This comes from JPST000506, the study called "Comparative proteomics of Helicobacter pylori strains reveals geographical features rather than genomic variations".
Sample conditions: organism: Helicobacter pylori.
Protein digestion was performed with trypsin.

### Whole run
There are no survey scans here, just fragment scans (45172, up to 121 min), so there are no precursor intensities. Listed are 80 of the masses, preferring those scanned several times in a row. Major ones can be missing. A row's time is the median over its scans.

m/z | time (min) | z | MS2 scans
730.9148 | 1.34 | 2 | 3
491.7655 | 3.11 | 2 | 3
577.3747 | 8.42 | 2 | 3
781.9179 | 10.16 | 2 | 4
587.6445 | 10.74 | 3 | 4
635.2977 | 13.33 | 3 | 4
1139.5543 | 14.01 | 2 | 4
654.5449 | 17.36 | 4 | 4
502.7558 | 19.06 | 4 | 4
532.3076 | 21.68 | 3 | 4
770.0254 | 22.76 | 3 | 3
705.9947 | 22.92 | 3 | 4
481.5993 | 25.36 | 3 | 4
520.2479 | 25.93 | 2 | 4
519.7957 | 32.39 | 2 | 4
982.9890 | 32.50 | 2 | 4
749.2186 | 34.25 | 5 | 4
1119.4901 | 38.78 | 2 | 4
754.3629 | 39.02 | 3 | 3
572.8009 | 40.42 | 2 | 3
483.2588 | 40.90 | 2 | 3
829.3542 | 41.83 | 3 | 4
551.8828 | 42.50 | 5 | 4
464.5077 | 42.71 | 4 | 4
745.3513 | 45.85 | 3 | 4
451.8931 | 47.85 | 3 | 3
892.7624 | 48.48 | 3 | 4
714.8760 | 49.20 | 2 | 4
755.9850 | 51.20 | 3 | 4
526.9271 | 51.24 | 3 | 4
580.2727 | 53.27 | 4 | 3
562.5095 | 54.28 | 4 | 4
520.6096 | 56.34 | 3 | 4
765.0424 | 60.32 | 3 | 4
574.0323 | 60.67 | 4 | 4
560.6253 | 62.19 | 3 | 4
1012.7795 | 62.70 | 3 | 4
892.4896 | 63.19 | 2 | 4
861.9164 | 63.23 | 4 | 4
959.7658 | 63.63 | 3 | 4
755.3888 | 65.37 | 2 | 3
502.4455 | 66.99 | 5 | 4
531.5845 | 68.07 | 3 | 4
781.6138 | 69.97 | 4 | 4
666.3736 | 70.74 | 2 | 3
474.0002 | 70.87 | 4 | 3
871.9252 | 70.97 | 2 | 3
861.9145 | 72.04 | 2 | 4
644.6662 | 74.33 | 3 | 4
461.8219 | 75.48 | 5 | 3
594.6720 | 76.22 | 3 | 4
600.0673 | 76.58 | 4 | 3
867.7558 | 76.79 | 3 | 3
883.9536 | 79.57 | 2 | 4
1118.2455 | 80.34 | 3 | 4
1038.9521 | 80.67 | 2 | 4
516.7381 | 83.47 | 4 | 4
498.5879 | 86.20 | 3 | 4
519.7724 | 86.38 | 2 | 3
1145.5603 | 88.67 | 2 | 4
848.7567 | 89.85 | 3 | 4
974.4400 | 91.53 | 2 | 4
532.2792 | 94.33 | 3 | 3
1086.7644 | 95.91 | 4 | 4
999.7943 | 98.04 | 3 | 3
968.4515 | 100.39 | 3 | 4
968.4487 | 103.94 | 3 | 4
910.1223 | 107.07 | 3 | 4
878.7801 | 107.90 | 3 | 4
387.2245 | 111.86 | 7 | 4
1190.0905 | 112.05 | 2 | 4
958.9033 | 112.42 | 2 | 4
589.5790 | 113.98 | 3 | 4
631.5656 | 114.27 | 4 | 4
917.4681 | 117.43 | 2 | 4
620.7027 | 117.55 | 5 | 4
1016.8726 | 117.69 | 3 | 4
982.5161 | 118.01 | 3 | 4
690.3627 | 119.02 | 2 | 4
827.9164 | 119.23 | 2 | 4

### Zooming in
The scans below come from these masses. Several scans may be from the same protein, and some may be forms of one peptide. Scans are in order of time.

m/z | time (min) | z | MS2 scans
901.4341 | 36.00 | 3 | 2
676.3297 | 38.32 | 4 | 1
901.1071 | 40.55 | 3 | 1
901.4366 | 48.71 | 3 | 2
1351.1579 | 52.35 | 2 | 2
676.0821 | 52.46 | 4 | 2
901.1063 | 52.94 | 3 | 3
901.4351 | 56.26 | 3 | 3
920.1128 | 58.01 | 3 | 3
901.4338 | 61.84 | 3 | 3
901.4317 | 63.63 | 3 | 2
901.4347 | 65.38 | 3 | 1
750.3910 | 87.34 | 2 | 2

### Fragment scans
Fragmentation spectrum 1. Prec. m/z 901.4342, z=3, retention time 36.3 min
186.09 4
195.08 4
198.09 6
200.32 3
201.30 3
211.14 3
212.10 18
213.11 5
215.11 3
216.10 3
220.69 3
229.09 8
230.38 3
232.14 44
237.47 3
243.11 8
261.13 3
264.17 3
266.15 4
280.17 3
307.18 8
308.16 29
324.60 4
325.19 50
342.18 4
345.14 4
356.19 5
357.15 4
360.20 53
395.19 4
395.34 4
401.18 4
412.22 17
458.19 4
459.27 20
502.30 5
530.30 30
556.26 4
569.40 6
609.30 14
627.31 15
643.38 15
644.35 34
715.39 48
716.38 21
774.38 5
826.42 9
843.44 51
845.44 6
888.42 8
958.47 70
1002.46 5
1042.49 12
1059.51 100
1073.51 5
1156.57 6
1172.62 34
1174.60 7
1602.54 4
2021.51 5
What each peak is: y2 +GR 232.14; y3 +Q 360.20; y4 +V 459.27; y5 +A 530.30; y6 +N 644.35; y7 +A 715.39; y8 +Q 843.44; y9 +N(deam) 958.47; y10 +T 1059.51; y11 +L 1172.62; b2 +NP 212.10; b3 +I 325.19; b4 +S 412.22; b7 +GSA 627.31; b8 +F 774.38; b9 +N 888.42; b10 +N 1002.46; b11 +A 1073.51; y2-17 215.11; y8-17 826.42; y10-17 1042.49; b2-17 195.08; b3-18 307.18; b3-17 308.16; b4-17 395.19; b7-18 609.30; int(NA) 186.09; int(TN-18) 198.09; int(PI) 211.14; int(TN) 216.10; int(NN) 229.09; int(NQ) 243.11; int(TN(deam)Q) 345.14; int(NQL) 356.19; int(NNAT) 401.18
Candidates: {"NPISGSAFNNATNNQLTN(deam)QANAVQGR": "secure"}
Protein: Adhesin (alpA, A0PAR4)

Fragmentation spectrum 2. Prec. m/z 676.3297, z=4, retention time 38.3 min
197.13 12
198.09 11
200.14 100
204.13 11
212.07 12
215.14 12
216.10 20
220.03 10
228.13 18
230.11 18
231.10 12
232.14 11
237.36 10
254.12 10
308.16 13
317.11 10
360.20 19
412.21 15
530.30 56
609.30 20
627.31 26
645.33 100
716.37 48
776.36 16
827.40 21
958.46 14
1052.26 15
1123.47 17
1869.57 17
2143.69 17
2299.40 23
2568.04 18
The same neutral mass as scan 1, in a different charge state, but 2 min later. A modification may sit on another residue here, which would move the fragments between the two sites. Recurring here: that scan's b4, b7, y2, y3, y5 and y9.
What each peak is: y2 +GR 232.14; y3 +Q 360.20; y5 +AV 530.30; y6 +N(deam) 645.33; y7 +A 716.37; y9 +NQ 958.46; b4 412.21; b7 +GSA 627.31; y8-17 827.40; b3-17 308.16; b7-18 609.30; int(LT-18) 197.13; int(TN-18) 198.09; int(VQ-28) 200.14; int(LT) 215.14; int(TN) 216.10; int(VQ) 228.13
Candidates: {"NPISGSAFNNATNNQLTNQAN(deam)AVQGR": "probable"}
Protein: Adhesin (alpA, A0PAR4)

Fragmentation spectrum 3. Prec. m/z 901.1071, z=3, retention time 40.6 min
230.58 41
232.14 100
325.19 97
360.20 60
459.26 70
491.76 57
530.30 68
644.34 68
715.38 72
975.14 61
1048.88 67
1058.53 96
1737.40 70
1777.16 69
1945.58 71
Against scan 1, this peptide measures about 0.98 Da lighter. Shared peaks include that scan's b3, y2, y3, y4, y5, y6 and y7. Moved by the same mass: that scan's y10 to 1058.53.
What each peak is: y2 +GR 232.14; y3 +Q 360.20; y4 +V 459.26; y5 +A 530.30; y6 +N 644.34; y7 +A 715.38; y10 +TNQ 1058.53; b3 +NPI 325.19
Candidates: {"NPISGSAFNNATNNQLTNQANAVQGR": "probable"}
Protein: Adhesin (alpA, A0PAR4)

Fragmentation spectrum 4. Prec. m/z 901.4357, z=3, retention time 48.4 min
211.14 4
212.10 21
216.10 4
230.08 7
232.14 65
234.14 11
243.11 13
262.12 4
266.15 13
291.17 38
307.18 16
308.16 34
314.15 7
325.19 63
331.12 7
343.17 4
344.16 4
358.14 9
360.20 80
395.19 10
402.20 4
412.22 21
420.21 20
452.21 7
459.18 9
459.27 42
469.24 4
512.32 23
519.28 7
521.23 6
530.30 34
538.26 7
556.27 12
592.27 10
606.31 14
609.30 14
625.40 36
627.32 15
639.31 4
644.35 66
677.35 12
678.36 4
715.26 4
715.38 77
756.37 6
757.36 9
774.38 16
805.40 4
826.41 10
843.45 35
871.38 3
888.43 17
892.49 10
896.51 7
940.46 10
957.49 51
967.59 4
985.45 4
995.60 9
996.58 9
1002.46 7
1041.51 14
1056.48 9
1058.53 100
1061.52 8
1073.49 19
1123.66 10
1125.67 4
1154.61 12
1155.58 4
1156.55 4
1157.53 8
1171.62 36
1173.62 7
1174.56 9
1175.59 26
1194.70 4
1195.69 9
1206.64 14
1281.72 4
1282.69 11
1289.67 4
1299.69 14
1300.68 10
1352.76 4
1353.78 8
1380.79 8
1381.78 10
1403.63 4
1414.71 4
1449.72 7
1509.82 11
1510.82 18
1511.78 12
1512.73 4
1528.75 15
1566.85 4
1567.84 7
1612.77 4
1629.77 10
The same neutral mass as scan 2, in a different charge state, but 10 min later. A modification may sit on another residue here, which would move the fragments between the two sites. Shared peaks include that scan's b4, b7, y2, y3 and y5.
What each peak is: y2 +GR 232.14; y3 +Q 360.20; y4 +V 459.27; y5 +A 530.30; y6 +N 644.35; y7 +A 715.38; y8 +Q 843.45; y9 +N 957.49; y10 +T 1058.53; y11 +L 1171.62; y12 +Q 1299.69; y13 +N(deam) 1414.71; y14 +N 1528.75; b2 +NP 212.10; b3 +I 325.19; b4 +S 412.22; b5 +G 469.24; b6 +S 556.27; b7 +A 627.32; b8 +F 774.38; b9 +N 888.43; b10 +N 1002.46; b11 +A 1073.49; b12 +T 1174.56; b14 +NN(deam) 1403.63; y3-17 343.17; y8-17 826.41; y9-17 940.46; y10-17 1041.51; y15-17 1612.77; b3-18 307.18; b3-17 308.16; b4-17 395.19; b5-17 452.21; b6-18 538.26; b7-18 609.30; b8-18 756.37; b8-17 757.36; b9-17 871.38; b10-17 985.45; b11-17 1056.48; b12-18 1156.55; b12-17 1157.53; int(PI) 211.14; int(TN) 216.10; int(NN(deam)) 230.08; int(NQ) 243.11; int(FN) 262.12; int(NQA) 314.15; int(TNN(deam)) 331.12; int(TNQ) 344.16; int(NN(deam)Q) 358.14; int(TNN(deam)Q) 459.18
Candidates: {"NPISGSAFNNATNN(deam)QLTNQANAVQGR": "probable", "NPISGSAFNNATN(deam)NQLTNQANAVQGR": "outside chance"}
Protein: Adhesin (alpA, A0PAR4)

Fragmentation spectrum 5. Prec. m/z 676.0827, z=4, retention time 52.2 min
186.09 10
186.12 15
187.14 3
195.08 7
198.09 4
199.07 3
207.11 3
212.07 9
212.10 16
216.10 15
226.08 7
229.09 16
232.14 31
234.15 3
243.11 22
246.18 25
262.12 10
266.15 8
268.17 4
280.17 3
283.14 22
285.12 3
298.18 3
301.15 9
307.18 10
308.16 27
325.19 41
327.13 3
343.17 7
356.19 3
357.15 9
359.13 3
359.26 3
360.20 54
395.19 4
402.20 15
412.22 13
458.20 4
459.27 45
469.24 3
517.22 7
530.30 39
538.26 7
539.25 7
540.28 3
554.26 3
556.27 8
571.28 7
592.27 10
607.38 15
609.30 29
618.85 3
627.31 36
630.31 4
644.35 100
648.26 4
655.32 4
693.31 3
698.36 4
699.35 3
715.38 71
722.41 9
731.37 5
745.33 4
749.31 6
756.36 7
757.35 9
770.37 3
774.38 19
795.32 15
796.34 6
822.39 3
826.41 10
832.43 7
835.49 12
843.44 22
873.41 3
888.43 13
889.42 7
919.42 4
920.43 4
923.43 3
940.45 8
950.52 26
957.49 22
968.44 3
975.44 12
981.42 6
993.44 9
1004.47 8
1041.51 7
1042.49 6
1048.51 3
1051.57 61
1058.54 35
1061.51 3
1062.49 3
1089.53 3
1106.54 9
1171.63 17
The same neutral mass as scan 3, at another charge, but 12 min later. The peaks in common include scan 3's b3, y2, y3, y4, y5, y6, y7 and y10.
What each peak is: y2 +GR 232.14; y3 +Q 360.20; y4 +V 459.27; y5 +A 530.30; y6 +N 644.35; y7 +A 715.38; y8 +Q 843.44; y9 +N 957.49; y10 +T 1058.54; y11 +L 1171.63; b2 +NP 212.10; b3 +I 325.19; b4 +S 412.22; b5 +G 469.24; b6 +S 556.27; b7 +A 627.31; b8 +F 774.38; b9 +N 888.43; y3-17 343.17; y7-17 698.36; y8-17 826.41; y9-17 940.45; y10-17 1041.51; b2-17 195.08; b3-18 307.18; b3-17 308.16; b4-17 395.19; b6-18 538.26; b6-17 539.25; b7-18 609.30; b8-18 756.36; b8-17 757.35; int(NA) 186.09; int(TN-18) 198.09; int(TN) 216.10; int(NN) 229.09; int(NQ) 243.11; int(FN) 262.12; int(PIS-18) 280.17; int(PIS) 298.18; int(NQL) 356.19; int(NNQ) 357.15; int(TNNQ) 458.20
Candidates: {"NPISGSAFNNATNNQLTNQANAVQGR": "secure"}
Protein: Adhesin (alpA, A0PAR4)

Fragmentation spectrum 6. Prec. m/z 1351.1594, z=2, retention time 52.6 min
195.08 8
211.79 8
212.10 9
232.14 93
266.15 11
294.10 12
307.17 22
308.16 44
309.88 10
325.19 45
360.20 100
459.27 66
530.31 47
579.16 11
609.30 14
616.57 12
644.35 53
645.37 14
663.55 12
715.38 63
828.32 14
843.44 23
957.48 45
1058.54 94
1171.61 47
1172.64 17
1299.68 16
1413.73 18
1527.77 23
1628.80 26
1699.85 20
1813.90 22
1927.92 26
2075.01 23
The same neutral mass as scan 5, in a different charge state and at about the same time. Shared peaks include that scan's y4, y5, y6, y7, y8, y9, y10 and y11.
What each peak is: y2 +GR 232.14; y3 +Q 360.20; y4 +V 459.27; y5 +A 530.31; y6 +N 644.35; y7 +A 715.38; y8 +Q 843.44; y9 +N 957.48; y10 +T 1058.54; y11 +L 1171.61; y12 +Q 1299.68; y13 +N 1413.73; y14 +N 1527.77; y15 +T 1628.80; y16 +A 1699.85; y17 +N 1813.90; y18 +N 1927.92; y19 +F 2075.01; b2 +NP 212.10; b3 +I 325.19; b2-17 195.08; b3-18 307.17; b3-17 308.16; b7-18 609.30
Candidates: {"NPISGSAFNNATNNQLTNQANAVQGR": "secure"}
Protein: Adhesin (alpA, A0PAR4)

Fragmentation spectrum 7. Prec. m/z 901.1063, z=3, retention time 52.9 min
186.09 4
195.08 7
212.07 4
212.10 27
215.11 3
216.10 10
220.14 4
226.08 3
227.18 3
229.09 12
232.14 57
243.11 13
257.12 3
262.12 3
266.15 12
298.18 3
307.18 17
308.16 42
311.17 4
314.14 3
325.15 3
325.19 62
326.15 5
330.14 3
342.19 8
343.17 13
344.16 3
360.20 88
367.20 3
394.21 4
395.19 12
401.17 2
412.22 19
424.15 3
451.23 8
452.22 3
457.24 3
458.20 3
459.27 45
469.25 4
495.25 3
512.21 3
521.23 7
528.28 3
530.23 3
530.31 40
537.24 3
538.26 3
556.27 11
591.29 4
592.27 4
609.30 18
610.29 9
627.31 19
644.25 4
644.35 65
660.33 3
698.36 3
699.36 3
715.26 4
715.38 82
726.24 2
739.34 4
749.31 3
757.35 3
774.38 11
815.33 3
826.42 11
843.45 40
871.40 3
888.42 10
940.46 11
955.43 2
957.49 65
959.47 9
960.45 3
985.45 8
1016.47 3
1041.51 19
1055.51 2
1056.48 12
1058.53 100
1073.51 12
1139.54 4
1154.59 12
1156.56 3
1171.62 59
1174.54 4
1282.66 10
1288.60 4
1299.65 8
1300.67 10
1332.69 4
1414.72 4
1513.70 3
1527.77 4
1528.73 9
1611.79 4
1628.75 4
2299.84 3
Same precursor as scan 3, but 12 min later. Shared peaks include scan 3's b3, y2, y3, y4, y5, y6, y7 and y10.
What each peak is: y2 +GR 232.14; y3 +Q 360.20; y4 +V 459.27; y5 +A 530.31; y6 +N 644.35; y7 +A 715.38; y8 +Q 843.45; y9 +N 957.49; y10 +T 1058.53; y11 +L 1171.62; y14 +NNQ 1527.77; b2 +NP 212.10; b3 +I 325.19; b4 +S 412.22; b5 +G 469.25; b6 +S 556.27; b7 +A 627.31; b8 +F 774.38; b9 +N 888.42; b11 +NA 1073.51; b12 +T 1174.54; b13 +N 1288.60; y2-17 215.11; y3-18 342.19; y3-17 343.17; y7-17 698.36; y8-17 826.42; y9-17 940.46; y10-17 1041.51; y11-17 1154.59; y12-17 1282.66; y15-17 1611.79; b2-17 195.08; b3-18 307.18; b3-17 308.16; b4-18 394.21; b4-17 395.19; b5-18 451.23; b5-17 452.22; b6-18 538.26; b7-18 609.30; b8-17 757.35; b9-17 871.40; b11-17 1056.48; a6 528.28; int(NA) 186.09; int(TN) 216.10; int(NN) 229.09; int(NQ) 243.11; int(ANA) 257.12; int(FN) 262.12; int(PIS) 298.18; int(NQA) 314.14; int(TNQ-18) 326.15; int(TNN) 330.14; int(TNQ) 344.16; int(NQLT) 457.24; int(TNNQ) 458.20
Candidates: {"NPISGSAFNNATNNQLTNQANAVQGR": "secure"}
Protein: Adhesin (alpA, A0PAR4)

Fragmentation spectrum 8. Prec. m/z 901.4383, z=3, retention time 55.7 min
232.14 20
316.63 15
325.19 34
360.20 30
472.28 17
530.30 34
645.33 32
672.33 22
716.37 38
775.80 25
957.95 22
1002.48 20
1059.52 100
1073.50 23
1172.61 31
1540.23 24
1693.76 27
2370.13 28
The same neutral mass as scan 2, at another charge, but 17 min later. Recurring here: scan 2's y2, y3, y5, y6 and y7.
What each peak is: y2 +GR 232.14; y3 +Q 360.20; y5 +AV 530.30; y6 +N(deam) 645.33; y7 +A 716.37; y10 +TNQ 1059.52; y11 +L 1172.61; b3 +NPI 325.19; b10 1002.48; b11 +A 1073.50
Candidates: {"NPISGSAFNNATNNQLTNQAN(deam)AVQGR": "probable"}
Protein: Adhesin (alpA, A0PAR4)

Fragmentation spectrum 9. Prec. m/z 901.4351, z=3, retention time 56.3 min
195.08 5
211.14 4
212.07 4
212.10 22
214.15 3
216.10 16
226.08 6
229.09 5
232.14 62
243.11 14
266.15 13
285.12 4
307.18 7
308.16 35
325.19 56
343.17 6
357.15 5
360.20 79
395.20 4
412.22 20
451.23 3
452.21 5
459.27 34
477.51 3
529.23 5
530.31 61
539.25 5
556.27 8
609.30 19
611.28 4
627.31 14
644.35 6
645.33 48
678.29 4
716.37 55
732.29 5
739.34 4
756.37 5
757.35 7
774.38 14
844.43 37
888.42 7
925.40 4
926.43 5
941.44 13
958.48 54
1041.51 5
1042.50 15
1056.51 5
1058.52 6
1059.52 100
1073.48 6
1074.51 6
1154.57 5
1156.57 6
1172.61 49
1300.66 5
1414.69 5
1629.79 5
The same precursor as scan 4, but 8 min later. A modification may sit on another residue here, which would move the fragments between the two sites. Shared peaks include that scan's b7, b8, b9, y2, y3, y4, y5 and y13.
What each peak is: y2 +GR 232.14; y3 +Q 360.20; y4 +V 459.27; y5 +A 530.31; y6 +N(deam) 645.33; y7 +A 716.37; y8 +Q 844.43; y9 +N 958.48; y10 +T 1059.52; y11 +L 1172.61; y12 +Q 1300.66; y13 +N 1414.69; y15 +TN 1629.79; b2 +NP 212.10; b3 +I 325.19; b4 +S 412.22; b6 +GS 556.27; b7 +A 627.31; b8 +F 774.38; b9 +N 888.42; y3-17 343.17; y9-17 941.44; y10-18 1041.51; b2-17 195.08; b3-18 307.18; b3-17 308.16; b4-17 395.20; b5-18 451.23; b5-17 452.21; b6-17 539.25; b7-18 609.30; b8-18 756.37; b8-17 757.35; int(PI) 211.14; int(TN) 216.10; int(NN) 229.09; int(NQ) 243.11; int(NNQ) 357.15
Candidates: {"NPISGSAFNNATNNQLTNQAN(deam)AVQGR": "secure"}
Protein: Adhesin (alpA, A0PAR4)

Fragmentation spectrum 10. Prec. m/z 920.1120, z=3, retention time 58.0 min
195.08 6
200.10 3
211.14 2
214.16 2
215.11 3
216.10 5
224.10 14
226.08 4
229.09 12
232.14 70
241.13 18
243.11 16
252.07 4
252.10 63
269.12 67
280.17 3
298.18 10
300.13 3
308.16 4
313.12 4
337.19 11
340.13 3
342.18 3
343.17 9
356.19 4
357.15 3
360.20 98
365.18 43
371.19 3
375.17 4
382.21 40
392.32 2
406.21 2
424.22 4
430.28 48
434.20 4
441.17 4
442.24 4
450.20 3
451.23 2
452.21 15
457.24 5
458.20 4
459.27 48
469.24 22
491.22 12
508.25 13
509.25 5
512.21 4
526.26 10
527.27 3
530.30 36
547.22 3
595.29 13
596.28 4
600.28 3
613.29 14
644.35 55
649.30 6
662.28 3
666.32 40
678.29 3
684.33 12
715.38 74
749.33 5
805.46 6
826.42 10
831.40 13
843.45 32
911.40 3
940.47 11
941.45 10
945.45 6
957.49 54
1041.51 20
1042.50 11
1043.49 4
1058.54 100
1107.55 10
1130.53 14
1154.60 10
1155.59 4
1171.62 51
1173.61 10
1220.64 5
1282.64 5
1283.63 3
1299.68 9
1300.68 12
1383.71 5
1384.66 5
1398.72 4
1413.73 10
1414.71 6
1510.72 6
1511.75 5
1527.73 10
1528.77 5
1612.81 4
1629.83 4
Against scan 6, the neutral mass is about 57.01 Da heavier. Shared peaks include that scan's y6, y7, y8, y9, y10, y11, y12 and y13.
What each peak is: y2 +GR 232.14; y3 +Q 360.20; y4 +V 459.27; y5 +A 530.30; y6 +N 644.35; y7 +A 715.38; y8 +Q 843.45; y9 +N 957.49; y10 +T 1058.54; y11 +L 1171.62; y12 +Q 1299.68; y13 +N 1413.73; b2 +(cam)-NP 269.12; b3 +I 382.21; b4 +S 469.24; b5 +G 526.26; b6 +S 613.29; b7 +A 684.33; b8 +F 831.40; b9 +N 945.45; b11 +NA 1130.53; y2-17 215.11; y3-17 343.17; y4-17 442.24; y8-17 826.42; y9-17 940.47; y10-17 1041.51; y11-17 1154.60; y12-17 1282.64; y14-17 1510.72; b2-17 252.10; b3-17 365.18; b4-18 451.23; b4-17 452.21; b5-18 508.25; b6-18 595.29; b7-18 666.32; a2 241.13; int(QA) 200.10; int(PI) 211.14; int(TN) 216.10; int(NN) 229.09; int(NQ) 243.11; int(PIS-18) 280.17; int(PIS) 298.18; int(NNA) 300.13; int(NQL) 356.19; int(NNQ) 357.15; int(NQLT) 457.24; int(TNNQ) 458.20; y12 isotope 1300.68
Candidates: {"(cam)-NPISGSAFNNATNNQLTNQANAVQGR": "favoured"}
Protein: Adhesin (alpA, A0PAR4), if the peptide is right

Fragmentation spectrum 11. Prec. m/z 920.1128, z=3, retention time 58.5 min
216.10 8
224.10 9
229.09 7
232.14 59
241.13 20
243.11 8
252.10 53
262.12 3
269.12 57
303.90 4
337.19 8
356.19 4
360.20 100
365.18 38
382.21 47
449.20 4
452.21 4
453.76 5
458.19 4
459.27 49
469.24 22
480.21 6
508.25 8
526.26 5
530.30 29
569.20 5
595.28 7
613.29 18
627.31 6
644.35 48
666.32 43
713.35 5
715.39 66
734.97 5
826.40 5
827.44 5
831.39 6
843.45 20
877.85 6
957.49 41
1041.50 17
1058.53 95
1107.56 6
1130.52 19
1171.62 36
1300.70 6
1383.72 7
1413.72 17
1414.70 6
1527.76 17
Compared with scan 6, this peptide measures about 57.01 Da heavier. Shared peaks include scan 6's y6, y7, y8, y9, y10, y11, y13 and y14. Moved by the same mass: that scan's b3 to 382.21.
What each peak is: y2 +GR 232.14; y3 +Q 360.20; y4 +V 459.27; y5 +A 530.30; y6 +N 644.35; y7 +A 715.39; y8 +Q 843.45; y9 +N 957.49; y10 +T 1058.53; y11 +L 1171.62; y13 +NQ 1413.72; y14 +N 1527.76; b2 +(cam)-NP 269.12; b3 +I 382.21; b4 +S 469.24; b6 +GS 613.29; b8 +AF 831.39; b11 +NNA 1130.52; y10-17 1041.50; b2-17 252.10; b3-17 365.18; b4-17 452.21; b5-18 508.25; b6-18 595.28; b7-18 666.32; a2 241.13; int(TN) 216.10; int(NN) 229.09; int(NQ) 243.11; int(FN) 262.12; int(NQL) 356.19
Candidates: {"(cam)-NPISGSAFNNATNNQLTNQANAVQGR": "favoured"}
Protein: Adhesin (alpA, A0PAR4), if the peptide is right

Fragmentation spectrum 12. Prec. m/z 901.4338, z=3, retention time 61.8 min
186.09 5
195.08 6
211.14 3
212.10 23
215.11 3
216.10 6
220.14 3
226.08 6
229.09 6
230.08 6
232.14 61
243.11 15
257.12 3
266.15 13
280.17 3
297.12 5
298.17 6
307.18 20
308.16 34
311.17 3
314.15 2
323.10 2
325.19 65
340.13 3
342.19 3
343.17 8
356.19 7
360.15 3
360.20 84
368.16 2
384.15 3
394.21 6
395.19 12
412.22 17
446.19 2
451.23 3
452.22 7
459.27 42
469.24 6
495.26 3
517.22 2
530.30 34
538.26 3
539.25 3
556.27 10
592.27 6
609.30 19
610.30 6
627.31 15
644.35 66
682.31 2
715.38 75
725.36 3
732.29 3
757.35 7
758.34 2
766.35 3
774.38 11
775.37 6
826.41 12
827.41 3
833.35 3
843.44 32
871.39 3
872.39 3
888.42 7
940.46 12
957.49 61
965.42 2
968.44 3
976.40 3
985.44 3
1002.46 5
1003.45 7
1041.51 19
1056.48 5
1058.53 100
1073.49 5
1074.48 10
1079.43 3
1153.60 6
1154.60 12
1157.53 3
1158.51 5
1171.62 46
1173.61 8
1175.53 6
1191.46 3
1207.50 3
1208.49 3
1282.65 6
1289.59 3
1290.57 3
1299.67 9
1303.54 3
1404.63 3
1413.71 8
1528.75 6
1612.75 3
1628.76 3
Same precursor as scan 1, but 26 min later. A modification may sit on another residue here, which would move the fragments between the two sites. The peaks in common include scan 1's b9, y2, y3, y4, y5, y6, y7 and y8.
What each peak is: y2 +GR 232.14; y3 +Q 360.20; y4 +V 459.27; y5 +A 530.30; y6 +N 644.35; y7 +A 715.38; y8 +Q 843.44; y9 +N 957.49; y10 +T 1058.53; y11 +L 1171.62; y12 +Q 1299.67; b2 +NP 212.10; b3 +I 325.19; b4 +S 412.22; b5 +G 469.24; b6 +S 556.27; b7 +A 627.31; b8 +F 774.38; b9 +N 888.42; b10 +N(deam) 1003.45; b11 +A 1074.48; b12 +T 1175.53; b13 +N 1289.59; y2-17 215.11; y3-18 342.19; y3-17 343.17; y8-17 826.41; y9-17 940.46; y10-17 1041.51; y11-17 1154.60; y12-17 1282.65; b2-17 195.08; b3-18 307.18; b3-17 308.16; b4-18 394.21; b4-17 395.19; b5-18 451.23; b6-18 538.26; b6-17 539.25; b7-18 609.30; b8-17 757.35; b9-17 871.39; b10-18 985.44; b11-18 1056.48; b12-18 1157.53; b12-17 1158.51; int(AN) 186.09; int(PI) 211.14; int(TN) 216.10; int(NN) 229.09; int(NN(deam)) 230.08; int(NQ) 243.11; int(ANA) 257.12; int(PIS-18) 280.17; int(PIS) 298.17; int(NQA) 314.15; int(NQL) 356.19
Candidates: {"NPISGSAFNN(deam)ATNNQLTNQANAVQGR": "uncertain", "NPISGSAFNNATN(deam)NQLTNQANAVQGR": "outside chance"}
Protein: Adhesin (alpA, A0PAR4)

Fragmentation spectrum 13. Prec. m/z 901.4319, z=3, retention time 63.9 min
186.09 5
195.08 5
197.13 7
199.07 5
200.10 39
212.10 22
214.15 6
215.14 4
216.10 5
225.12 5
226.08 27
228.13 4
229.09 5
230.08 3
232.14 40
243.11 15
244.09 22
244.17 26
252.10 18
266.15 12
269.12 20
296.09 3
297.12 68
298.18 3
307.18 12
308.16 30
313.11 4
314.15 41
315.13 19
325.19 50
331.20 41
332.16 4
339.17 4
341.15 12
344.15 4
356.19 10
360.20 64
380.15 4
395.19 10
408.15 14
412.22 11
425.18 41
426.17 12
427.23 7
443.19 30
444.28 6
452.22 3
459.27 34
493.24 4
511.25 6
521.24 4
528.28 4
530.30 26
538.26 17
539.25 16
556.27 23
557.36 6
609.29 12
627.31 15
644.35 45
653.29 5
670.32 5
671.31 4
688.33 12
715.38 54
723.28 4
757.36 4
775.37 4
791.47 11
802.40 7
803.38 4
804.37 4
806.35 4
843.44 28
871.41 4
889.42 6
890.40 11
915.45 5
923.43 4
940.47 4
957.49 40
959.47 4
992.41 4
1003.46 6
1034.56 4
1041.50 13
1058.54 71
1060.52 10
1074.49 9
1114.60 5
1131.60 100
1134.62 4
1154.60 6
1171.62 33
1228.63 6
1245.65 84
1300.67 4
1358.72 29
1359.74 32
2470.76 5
Same precursor as scan 1, but 28 min later. A modification may sit on another residue here, which would move the fragments between the two sites. Shared peaks include scan 1's b7, y2, y3, y4, y5, y6, y7 and y8.
What each peak is: y2 +GR 232.14; y3 +Q 360.20; y4 +V 459.27; y5 +A 530.30; y6 +N 644.35; y7 +A 715.38; y8 +Q 843.44; y9 +N 957.49; y10 +T 1058.54; y11 +L 1171.62; b2 +NP 212.10; b3 +I 325.19; b4 +S 412.22; b6 +GS 556.27; b7 +A 627.31; b9 +FN(deam) 889.42; b10 +N 1003.46; b11 +A 1074.49; y10-17 1041.50; y11-17 1154.60; b2-17 195.08; b3-18 307.18; b3-17 308.16; b4-17 395.19; b5-17 452.22; b6-18 538.26; b6-17 539.25; b7-18 609.29; b8-17 757.36; a6 528.28; int(NA) 186.09; int(LT-18) 197.13; int(QA) 200.10; int(LT) 215.14; int(TN) 216.10; int(VQ) 228.13; int(NN) 229.09; int(N(deam)N) 230.08; int(NQ) 243.11; int(PIS) 298.18; int(NQA) 314.15; int(TNQ) 344.15; int(NQL) 356.19
Candidates: {"NPISGSAFN(deam)NATNNQLTNQANAVQGR": "favoured", "NPISGSAFNN(deam)ATNNQLTNQANAVQGR": "outside chance"}
Protein: Adhesin (alpA, A0PAR4)

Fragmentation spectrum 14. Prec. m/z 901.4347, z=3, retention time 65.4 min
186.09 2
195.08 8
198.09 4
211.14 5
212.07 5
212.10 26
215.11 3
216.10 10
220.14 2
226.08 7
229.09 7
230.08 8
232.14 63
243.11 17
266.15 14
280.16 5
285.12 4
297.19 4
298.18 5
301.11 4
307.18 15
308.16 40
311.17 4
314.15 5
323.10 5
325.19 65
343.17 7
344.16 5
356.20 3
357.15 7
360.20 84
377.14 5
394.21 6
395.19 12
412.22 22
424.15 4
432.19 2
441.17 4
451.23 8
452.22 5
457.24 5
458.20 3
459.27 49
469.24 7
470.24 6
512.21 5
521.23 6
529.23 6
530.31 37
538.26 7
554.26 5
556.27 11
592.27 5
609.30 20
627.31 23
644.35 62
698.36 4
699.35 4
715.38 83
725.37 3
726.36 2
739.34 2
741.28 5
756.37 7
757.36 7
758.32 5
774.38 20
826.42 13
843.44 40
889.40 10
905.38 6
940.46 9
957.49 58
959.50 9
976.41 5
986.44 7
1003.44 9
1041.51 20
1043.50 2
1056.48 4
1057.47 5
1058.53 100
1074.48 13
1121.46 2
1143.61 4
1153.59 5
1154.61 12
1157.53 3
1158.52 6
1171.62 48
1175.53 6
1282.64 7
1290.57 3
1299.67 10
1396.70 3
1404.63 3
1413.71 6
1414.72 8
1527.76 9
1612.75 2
The same precursor as scan 9, but 9 min later. A modification may sit on another residue here, which would move the fragments between the two sites. Shared peaks include that scan's b4, b6, b7, b8, y2, y3, y4 and y5.
What each peak is: y2 +GR 232.14; y3 +Q 360.20; y4 +V 459.27; y5 +A 530.31; y6 +N 644.35; y7 +A 715.38; y8 +Q 843.44; y9 +N 957.49; y10 +T 1058.53; y11 +L 1171.62; y12 +Q 1299.67; y13 +N 1413.71; y14 +N 1527.76; b2 +NP 212.10; b3 +I 325.19; b4 +S 412.22; b5 +G 469.24; b6 +S 556.27; b7 +A 627.31; b8 +F 774.38; b9 +N(deam) 889.40; b10 +N 1003.44; b11 +A 1074.48; b12 +T 1175.53; y2-17 215.11; y3-17 343.17; y7-17 698.36; y8-17 826.42; y9-17 940.46; y10-17 1041.51; y12-17 1282.64; y13-17 1396.70; b2-17 195.08; b3-18 307.18; b3-17 308.16; b4-18 394.21; b4-17 395.19; b5-18 451.23; b6-18 538.26; b7-18 609.30; b8-18 756.37; b8-17 757.36; b11-18 1056.48; b12-18 1157.53; a3 297.19; int(NA) 186.09; int(TN-18) 198.09; int(PI) 211.14; int(TN) 216.10; int(NN) 229.09; int(N(deam)N) 230.08; int(NQ) 243.11; int(PIS-18) 280.16; int(PIS) 298.18; int(N(deam)NA) 301.11; int(NQA) 314.15; int(TNQ) 344.16; int(NQL) 356.20; int(NNQ) 357.15; int(FN(deam)N) 377.14; int(NQLT) 457.24; int(TNNQ) 458.20; int(NNQL) 470.24; y13 isotope 1414.72
Candidates: {"NPISGSAFN(deam)NATNNQLTNQANAVQGR": "probable", "NPISGSAFNN(deam)ATNNQLTNQANAVQGR": "outside chance"}
Protein: Adhesin (alpA, A0PAR4)

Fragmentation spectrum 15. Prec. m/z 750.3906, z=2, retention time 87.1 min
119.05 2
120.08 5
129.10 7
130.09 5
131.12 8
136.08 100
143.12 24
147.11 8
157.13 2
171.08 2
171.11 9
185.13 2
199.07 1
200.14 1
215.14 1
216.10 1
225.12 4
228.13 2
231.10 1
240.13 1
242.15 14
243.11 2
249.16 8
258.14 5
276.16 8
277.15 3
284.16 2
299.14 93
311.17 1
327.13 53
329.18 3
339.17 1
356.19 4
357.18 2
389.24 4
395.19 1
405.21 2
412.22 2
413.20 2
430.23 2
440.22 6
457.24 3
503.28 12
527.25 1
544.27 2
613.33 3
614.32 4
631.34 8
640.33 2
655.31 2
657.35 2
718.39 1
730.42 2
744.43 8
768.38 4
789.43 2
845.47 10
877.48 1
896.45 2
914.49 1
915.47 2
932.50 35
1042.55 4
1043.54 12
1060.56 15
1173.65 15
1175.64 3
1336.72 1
What each peak is: y1 +K 147.11; y2 +E 276.16; y3 +I 389.24; y4 +N 503.28; y5 +Q 631.34; y6 +L 744.43; y7 +T 845.47; y8 +S 932.50; y9 +Q 1060.56; y10 +L 1173.65; y11 +Y 1336.72; b2 +YY 327.13; b3 +L 440.22; b5 +QS 655.31; y1-18 129.10; y1-17 130.09; y2-18 258.14; y5-18 613.33; y5-17 614.32; y8-18 914.49; y8-17 915.47; y9-18 1042.55; y9-17 1043.54; a2 299.14; a3 412.22; int(NI-28) 200.14; int(TL) 215.14; int(QS) 216.10; int(NI) 228.13; int(LQ) 242.15; int(QN) 243.11; int(YL-28) 249.16; int(YL) 277.15; int(LQS-18) 311.17; int(LQS) 329.18; int(NIE-18) 339.17; int(LQN) 356.19; int(NIE) 357.18; int(YLQ) 405.21; int(LQST) 430.23; int(TLQN) 457.24; immonium Y 136.08
Candidates: {"YYLQSTLQNIEK": "secure"}
Protein: Outer membrane beta-barrel protein (B0X41_06990, A0AB36KAF9)

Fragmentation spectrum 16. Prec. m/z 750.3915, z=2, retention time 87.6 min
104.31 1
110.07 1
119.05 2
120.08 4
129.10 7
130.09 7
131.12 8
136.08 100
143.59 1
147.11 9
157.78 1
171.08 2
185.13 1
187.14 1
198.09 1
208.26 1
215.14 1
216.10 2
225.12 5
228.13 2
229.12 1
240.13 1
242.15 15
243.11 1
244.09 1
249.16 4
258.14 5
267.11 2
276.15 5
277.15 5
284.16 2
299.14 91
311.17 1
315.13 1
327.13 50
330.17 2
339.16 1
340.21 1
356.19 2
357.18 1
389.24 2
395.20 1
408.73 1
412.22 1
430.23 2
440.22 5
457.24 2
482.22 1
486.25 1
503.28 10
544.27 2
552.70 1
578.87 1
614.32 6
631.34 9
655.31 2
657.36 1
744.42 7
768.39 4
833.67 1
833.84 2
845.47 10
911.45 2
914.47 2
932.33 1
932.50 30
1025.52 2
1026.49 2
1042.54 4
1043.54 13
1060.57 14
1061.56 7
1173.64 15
The same precursor as scan 15. Recurring here: that scan's y3, y4, y5, y6, y7, y8, y9 and y10.
What each peak is: y1 +K 147.11; y2 +E 276.15; y3 +I 389.24; y4 +N 503.28; y5 +Q 631.34; y6 +L 744.42; y7 +T 845.47; y8 +S 932.50; y9 +Q 1060.57; y10 +L 1173.64; b2 +YY 327.13; b3 +L 440.22; b5 +QS 655.31; y1-18 129.10; y1-17 130.09; y2-18 258.14; y4-17 486.25; y5-17 614.32; y9-18 1042.54; y9-17 1043.54; a2 299.14; a3 412.22; int(TL-28) 187.14; int(QS-18) 198.09; int(TL) 215.14; int(QS) 216.10; int(NI) 228.13; int(LQ) 242.15; int(QN) 243.11; int(YL-28) 249.16; int(YL) 277.15; int(NIE-18) 339.16; int(LQN) 356.19; int(NIE) 357.18; int(LQST) 430.23; int(TLQN) 457.24; immonium Y 136.08
Candidates: {"YYLQSTLQNIEK": "secure"}
Protein: Outer membrane beta-barrel protein (B0X41_06990, A0AB36KAF9)

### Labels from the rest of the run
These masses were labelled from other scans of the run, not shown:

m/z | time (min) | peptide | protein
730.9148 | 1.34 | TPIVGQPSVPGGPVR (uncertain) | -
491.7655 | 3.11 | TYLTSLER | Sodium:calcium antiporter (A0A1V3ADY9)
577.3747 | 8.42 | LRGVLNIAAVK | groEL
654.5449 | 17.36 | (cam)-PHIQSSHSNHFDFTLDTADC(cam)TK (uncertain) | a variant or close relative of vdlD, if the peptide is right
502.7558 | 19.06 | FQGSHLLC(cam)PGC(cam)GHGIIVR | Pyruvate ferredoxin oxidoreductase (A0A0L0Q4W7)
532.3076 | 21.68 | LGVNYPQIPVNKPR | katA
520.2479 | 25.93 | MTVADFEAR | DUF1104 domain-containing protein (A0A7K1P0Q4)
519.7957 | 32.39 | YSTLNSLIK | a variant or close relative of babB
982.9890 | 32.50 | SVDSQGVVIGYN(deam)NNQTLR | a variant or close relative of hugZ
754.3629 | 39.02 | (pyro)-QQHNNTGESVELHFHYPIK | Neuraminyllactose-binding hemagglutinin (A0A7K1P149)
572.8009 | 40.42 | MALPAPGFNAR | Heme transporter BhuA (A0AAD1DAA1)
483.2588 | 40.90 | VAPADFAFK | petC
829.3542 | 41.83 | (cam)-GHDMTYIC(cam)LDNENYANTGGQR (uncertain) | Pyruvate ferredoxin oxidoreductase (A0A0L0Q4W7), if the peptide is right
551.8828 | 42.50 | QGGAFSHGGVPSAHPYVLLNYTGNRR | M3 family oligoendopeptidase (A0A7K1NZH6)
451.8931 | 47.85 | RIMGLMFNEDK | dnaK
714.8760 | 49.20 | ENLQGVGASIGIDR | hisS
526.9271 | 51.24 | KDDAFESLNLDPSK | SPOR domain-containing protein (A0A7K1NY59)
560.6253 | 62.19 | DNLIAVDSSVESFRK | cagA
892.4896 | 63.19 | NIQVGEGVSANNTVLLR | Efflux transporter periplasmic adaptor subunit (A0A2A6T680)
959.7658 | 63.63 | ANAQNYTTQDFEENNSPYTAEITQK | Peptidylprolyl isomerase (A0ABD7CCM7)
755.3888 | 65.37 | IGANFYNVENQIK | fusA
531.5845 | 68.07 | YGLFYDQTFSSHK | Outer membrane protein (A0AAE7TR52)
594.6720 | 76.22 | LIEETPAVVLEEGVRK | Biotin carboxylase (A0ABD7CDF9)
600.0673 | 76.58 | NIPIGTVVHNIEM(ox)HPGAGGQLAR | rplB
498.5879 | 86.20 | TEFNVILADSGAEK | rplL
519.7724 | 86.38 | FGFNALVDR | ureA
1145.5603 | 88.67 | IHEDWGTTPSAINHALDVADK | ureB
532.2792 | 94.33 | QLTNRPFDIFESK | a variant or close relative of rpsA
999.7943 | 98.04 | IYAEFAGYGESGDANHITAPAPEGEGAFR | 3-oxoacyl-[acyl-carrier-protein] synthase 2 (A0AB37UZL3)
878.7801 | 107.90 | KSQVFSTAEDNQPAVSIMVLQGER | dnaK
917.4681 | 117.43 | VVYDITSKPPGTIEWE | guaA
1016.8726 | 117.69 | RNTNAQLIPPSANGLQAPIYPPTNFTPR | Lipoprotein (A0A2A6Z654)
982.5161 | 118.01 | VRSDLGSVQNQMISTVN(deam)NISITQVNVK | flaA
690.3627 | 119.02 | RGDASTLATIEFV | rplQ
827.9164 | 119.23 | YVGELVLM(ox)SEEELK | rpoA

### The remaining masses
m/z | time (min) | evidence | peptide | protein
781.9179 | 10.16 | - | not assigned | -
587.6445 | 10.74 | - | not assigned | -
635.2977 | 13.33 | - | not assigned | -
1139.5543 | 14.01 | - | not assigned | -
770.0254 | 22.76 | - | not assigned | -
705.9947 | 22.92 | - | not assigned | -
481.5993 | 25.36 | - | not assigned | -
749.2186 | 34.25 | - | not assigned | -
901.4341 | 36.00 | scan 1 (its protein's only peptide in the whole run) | NPISGSAFNNATNNQLTN(deam)QANAVQGR | alpA (rests on one peptide)
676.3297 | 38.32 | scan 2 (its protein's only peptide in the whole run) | NPISGSAFNNATNNQLTNQAN(deam)AVQGR | alpA (rests on one peptide)
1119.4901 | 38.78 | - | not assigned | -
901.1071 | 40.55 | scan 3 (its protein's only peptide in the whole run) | NPISGSAFNNATNNQLTNQANAVQGR | alpA (rests on one peptide)
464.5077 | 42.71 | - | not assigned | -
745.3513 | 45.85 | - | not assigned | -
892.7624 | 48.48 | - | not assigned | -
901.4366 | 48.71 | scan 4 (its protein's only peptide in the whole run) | NPISGSAFNNATNN(deam)QLTNQANAVQGR (site uncertain) | alpA (rests on one peptide)
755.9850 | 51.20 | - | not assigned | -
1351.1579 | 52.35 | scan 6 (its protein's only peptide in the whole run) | NPISGSAFNNATNNQLTNQANAVQGR | alpA (rests on one peptide)
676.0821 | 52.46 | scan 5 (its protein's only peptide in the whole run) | NPISGSAFNNATNNQLTNQANAVQGR | alpA (rests on one peptide)
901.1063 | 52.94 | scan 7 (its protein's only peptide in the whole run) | NPISGSAFNNATNNQLTNQANAVQGR | alpA (rests on one peptide)
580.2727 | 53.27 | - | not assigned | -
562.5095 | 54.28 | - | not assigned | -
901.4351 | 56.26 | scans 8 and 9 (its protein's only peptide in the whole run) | NPISGSAFNNATNNQLTNQAN(deam)AVQGR | alpA (rests on one peptide)
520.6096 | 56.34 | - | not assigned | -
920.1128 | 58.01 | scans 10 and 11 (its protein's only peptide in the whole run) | (cam)-NPISGSAFNNATNNQLTNQANAVQGR (uncertain) | alpA, if the peptide is right (rests on one peptide)
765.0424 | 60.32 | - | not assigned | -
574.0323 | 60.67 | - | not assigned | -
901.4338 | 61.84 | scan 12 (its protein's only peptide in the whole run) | NPISGSAFNN(deam)ATNNQLTNQANAVQGR (site uncertain) | alpA (rests on one peptide)
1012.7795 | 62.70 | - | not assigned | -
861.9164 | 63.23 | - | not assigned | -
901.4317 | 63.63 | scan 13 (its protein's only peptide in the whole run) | NPISGSAFN(deam)NATNNQLTNQANAVQGR (site uncertain) | alpA (rests on one peptide)
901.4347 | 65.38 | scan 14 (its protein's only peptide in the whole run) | NPISGSAFN(deam)NATNNQLTNQANAVQGR (site uncertain) | alpA (rests on one peptide)
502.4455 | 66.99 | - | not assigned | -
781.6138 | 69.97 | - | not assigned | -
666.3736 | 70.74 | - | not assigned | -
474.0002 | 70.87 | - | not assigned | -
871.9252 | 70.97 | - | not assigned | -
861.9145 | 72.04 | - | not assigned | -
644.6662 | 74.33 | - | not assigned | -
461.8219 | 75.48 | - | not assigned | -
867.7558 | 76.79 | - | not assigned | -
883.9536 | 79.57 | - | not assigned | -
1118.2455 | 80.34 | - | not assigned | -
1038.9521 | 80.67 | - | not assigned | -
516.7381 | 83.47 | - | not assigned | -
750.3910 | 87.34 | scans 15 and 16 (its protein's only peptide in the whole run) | YYLQSTLQNIEK | Outer membrane beta-barrel protein (A0AB36KAF9) (rests on one peptide)
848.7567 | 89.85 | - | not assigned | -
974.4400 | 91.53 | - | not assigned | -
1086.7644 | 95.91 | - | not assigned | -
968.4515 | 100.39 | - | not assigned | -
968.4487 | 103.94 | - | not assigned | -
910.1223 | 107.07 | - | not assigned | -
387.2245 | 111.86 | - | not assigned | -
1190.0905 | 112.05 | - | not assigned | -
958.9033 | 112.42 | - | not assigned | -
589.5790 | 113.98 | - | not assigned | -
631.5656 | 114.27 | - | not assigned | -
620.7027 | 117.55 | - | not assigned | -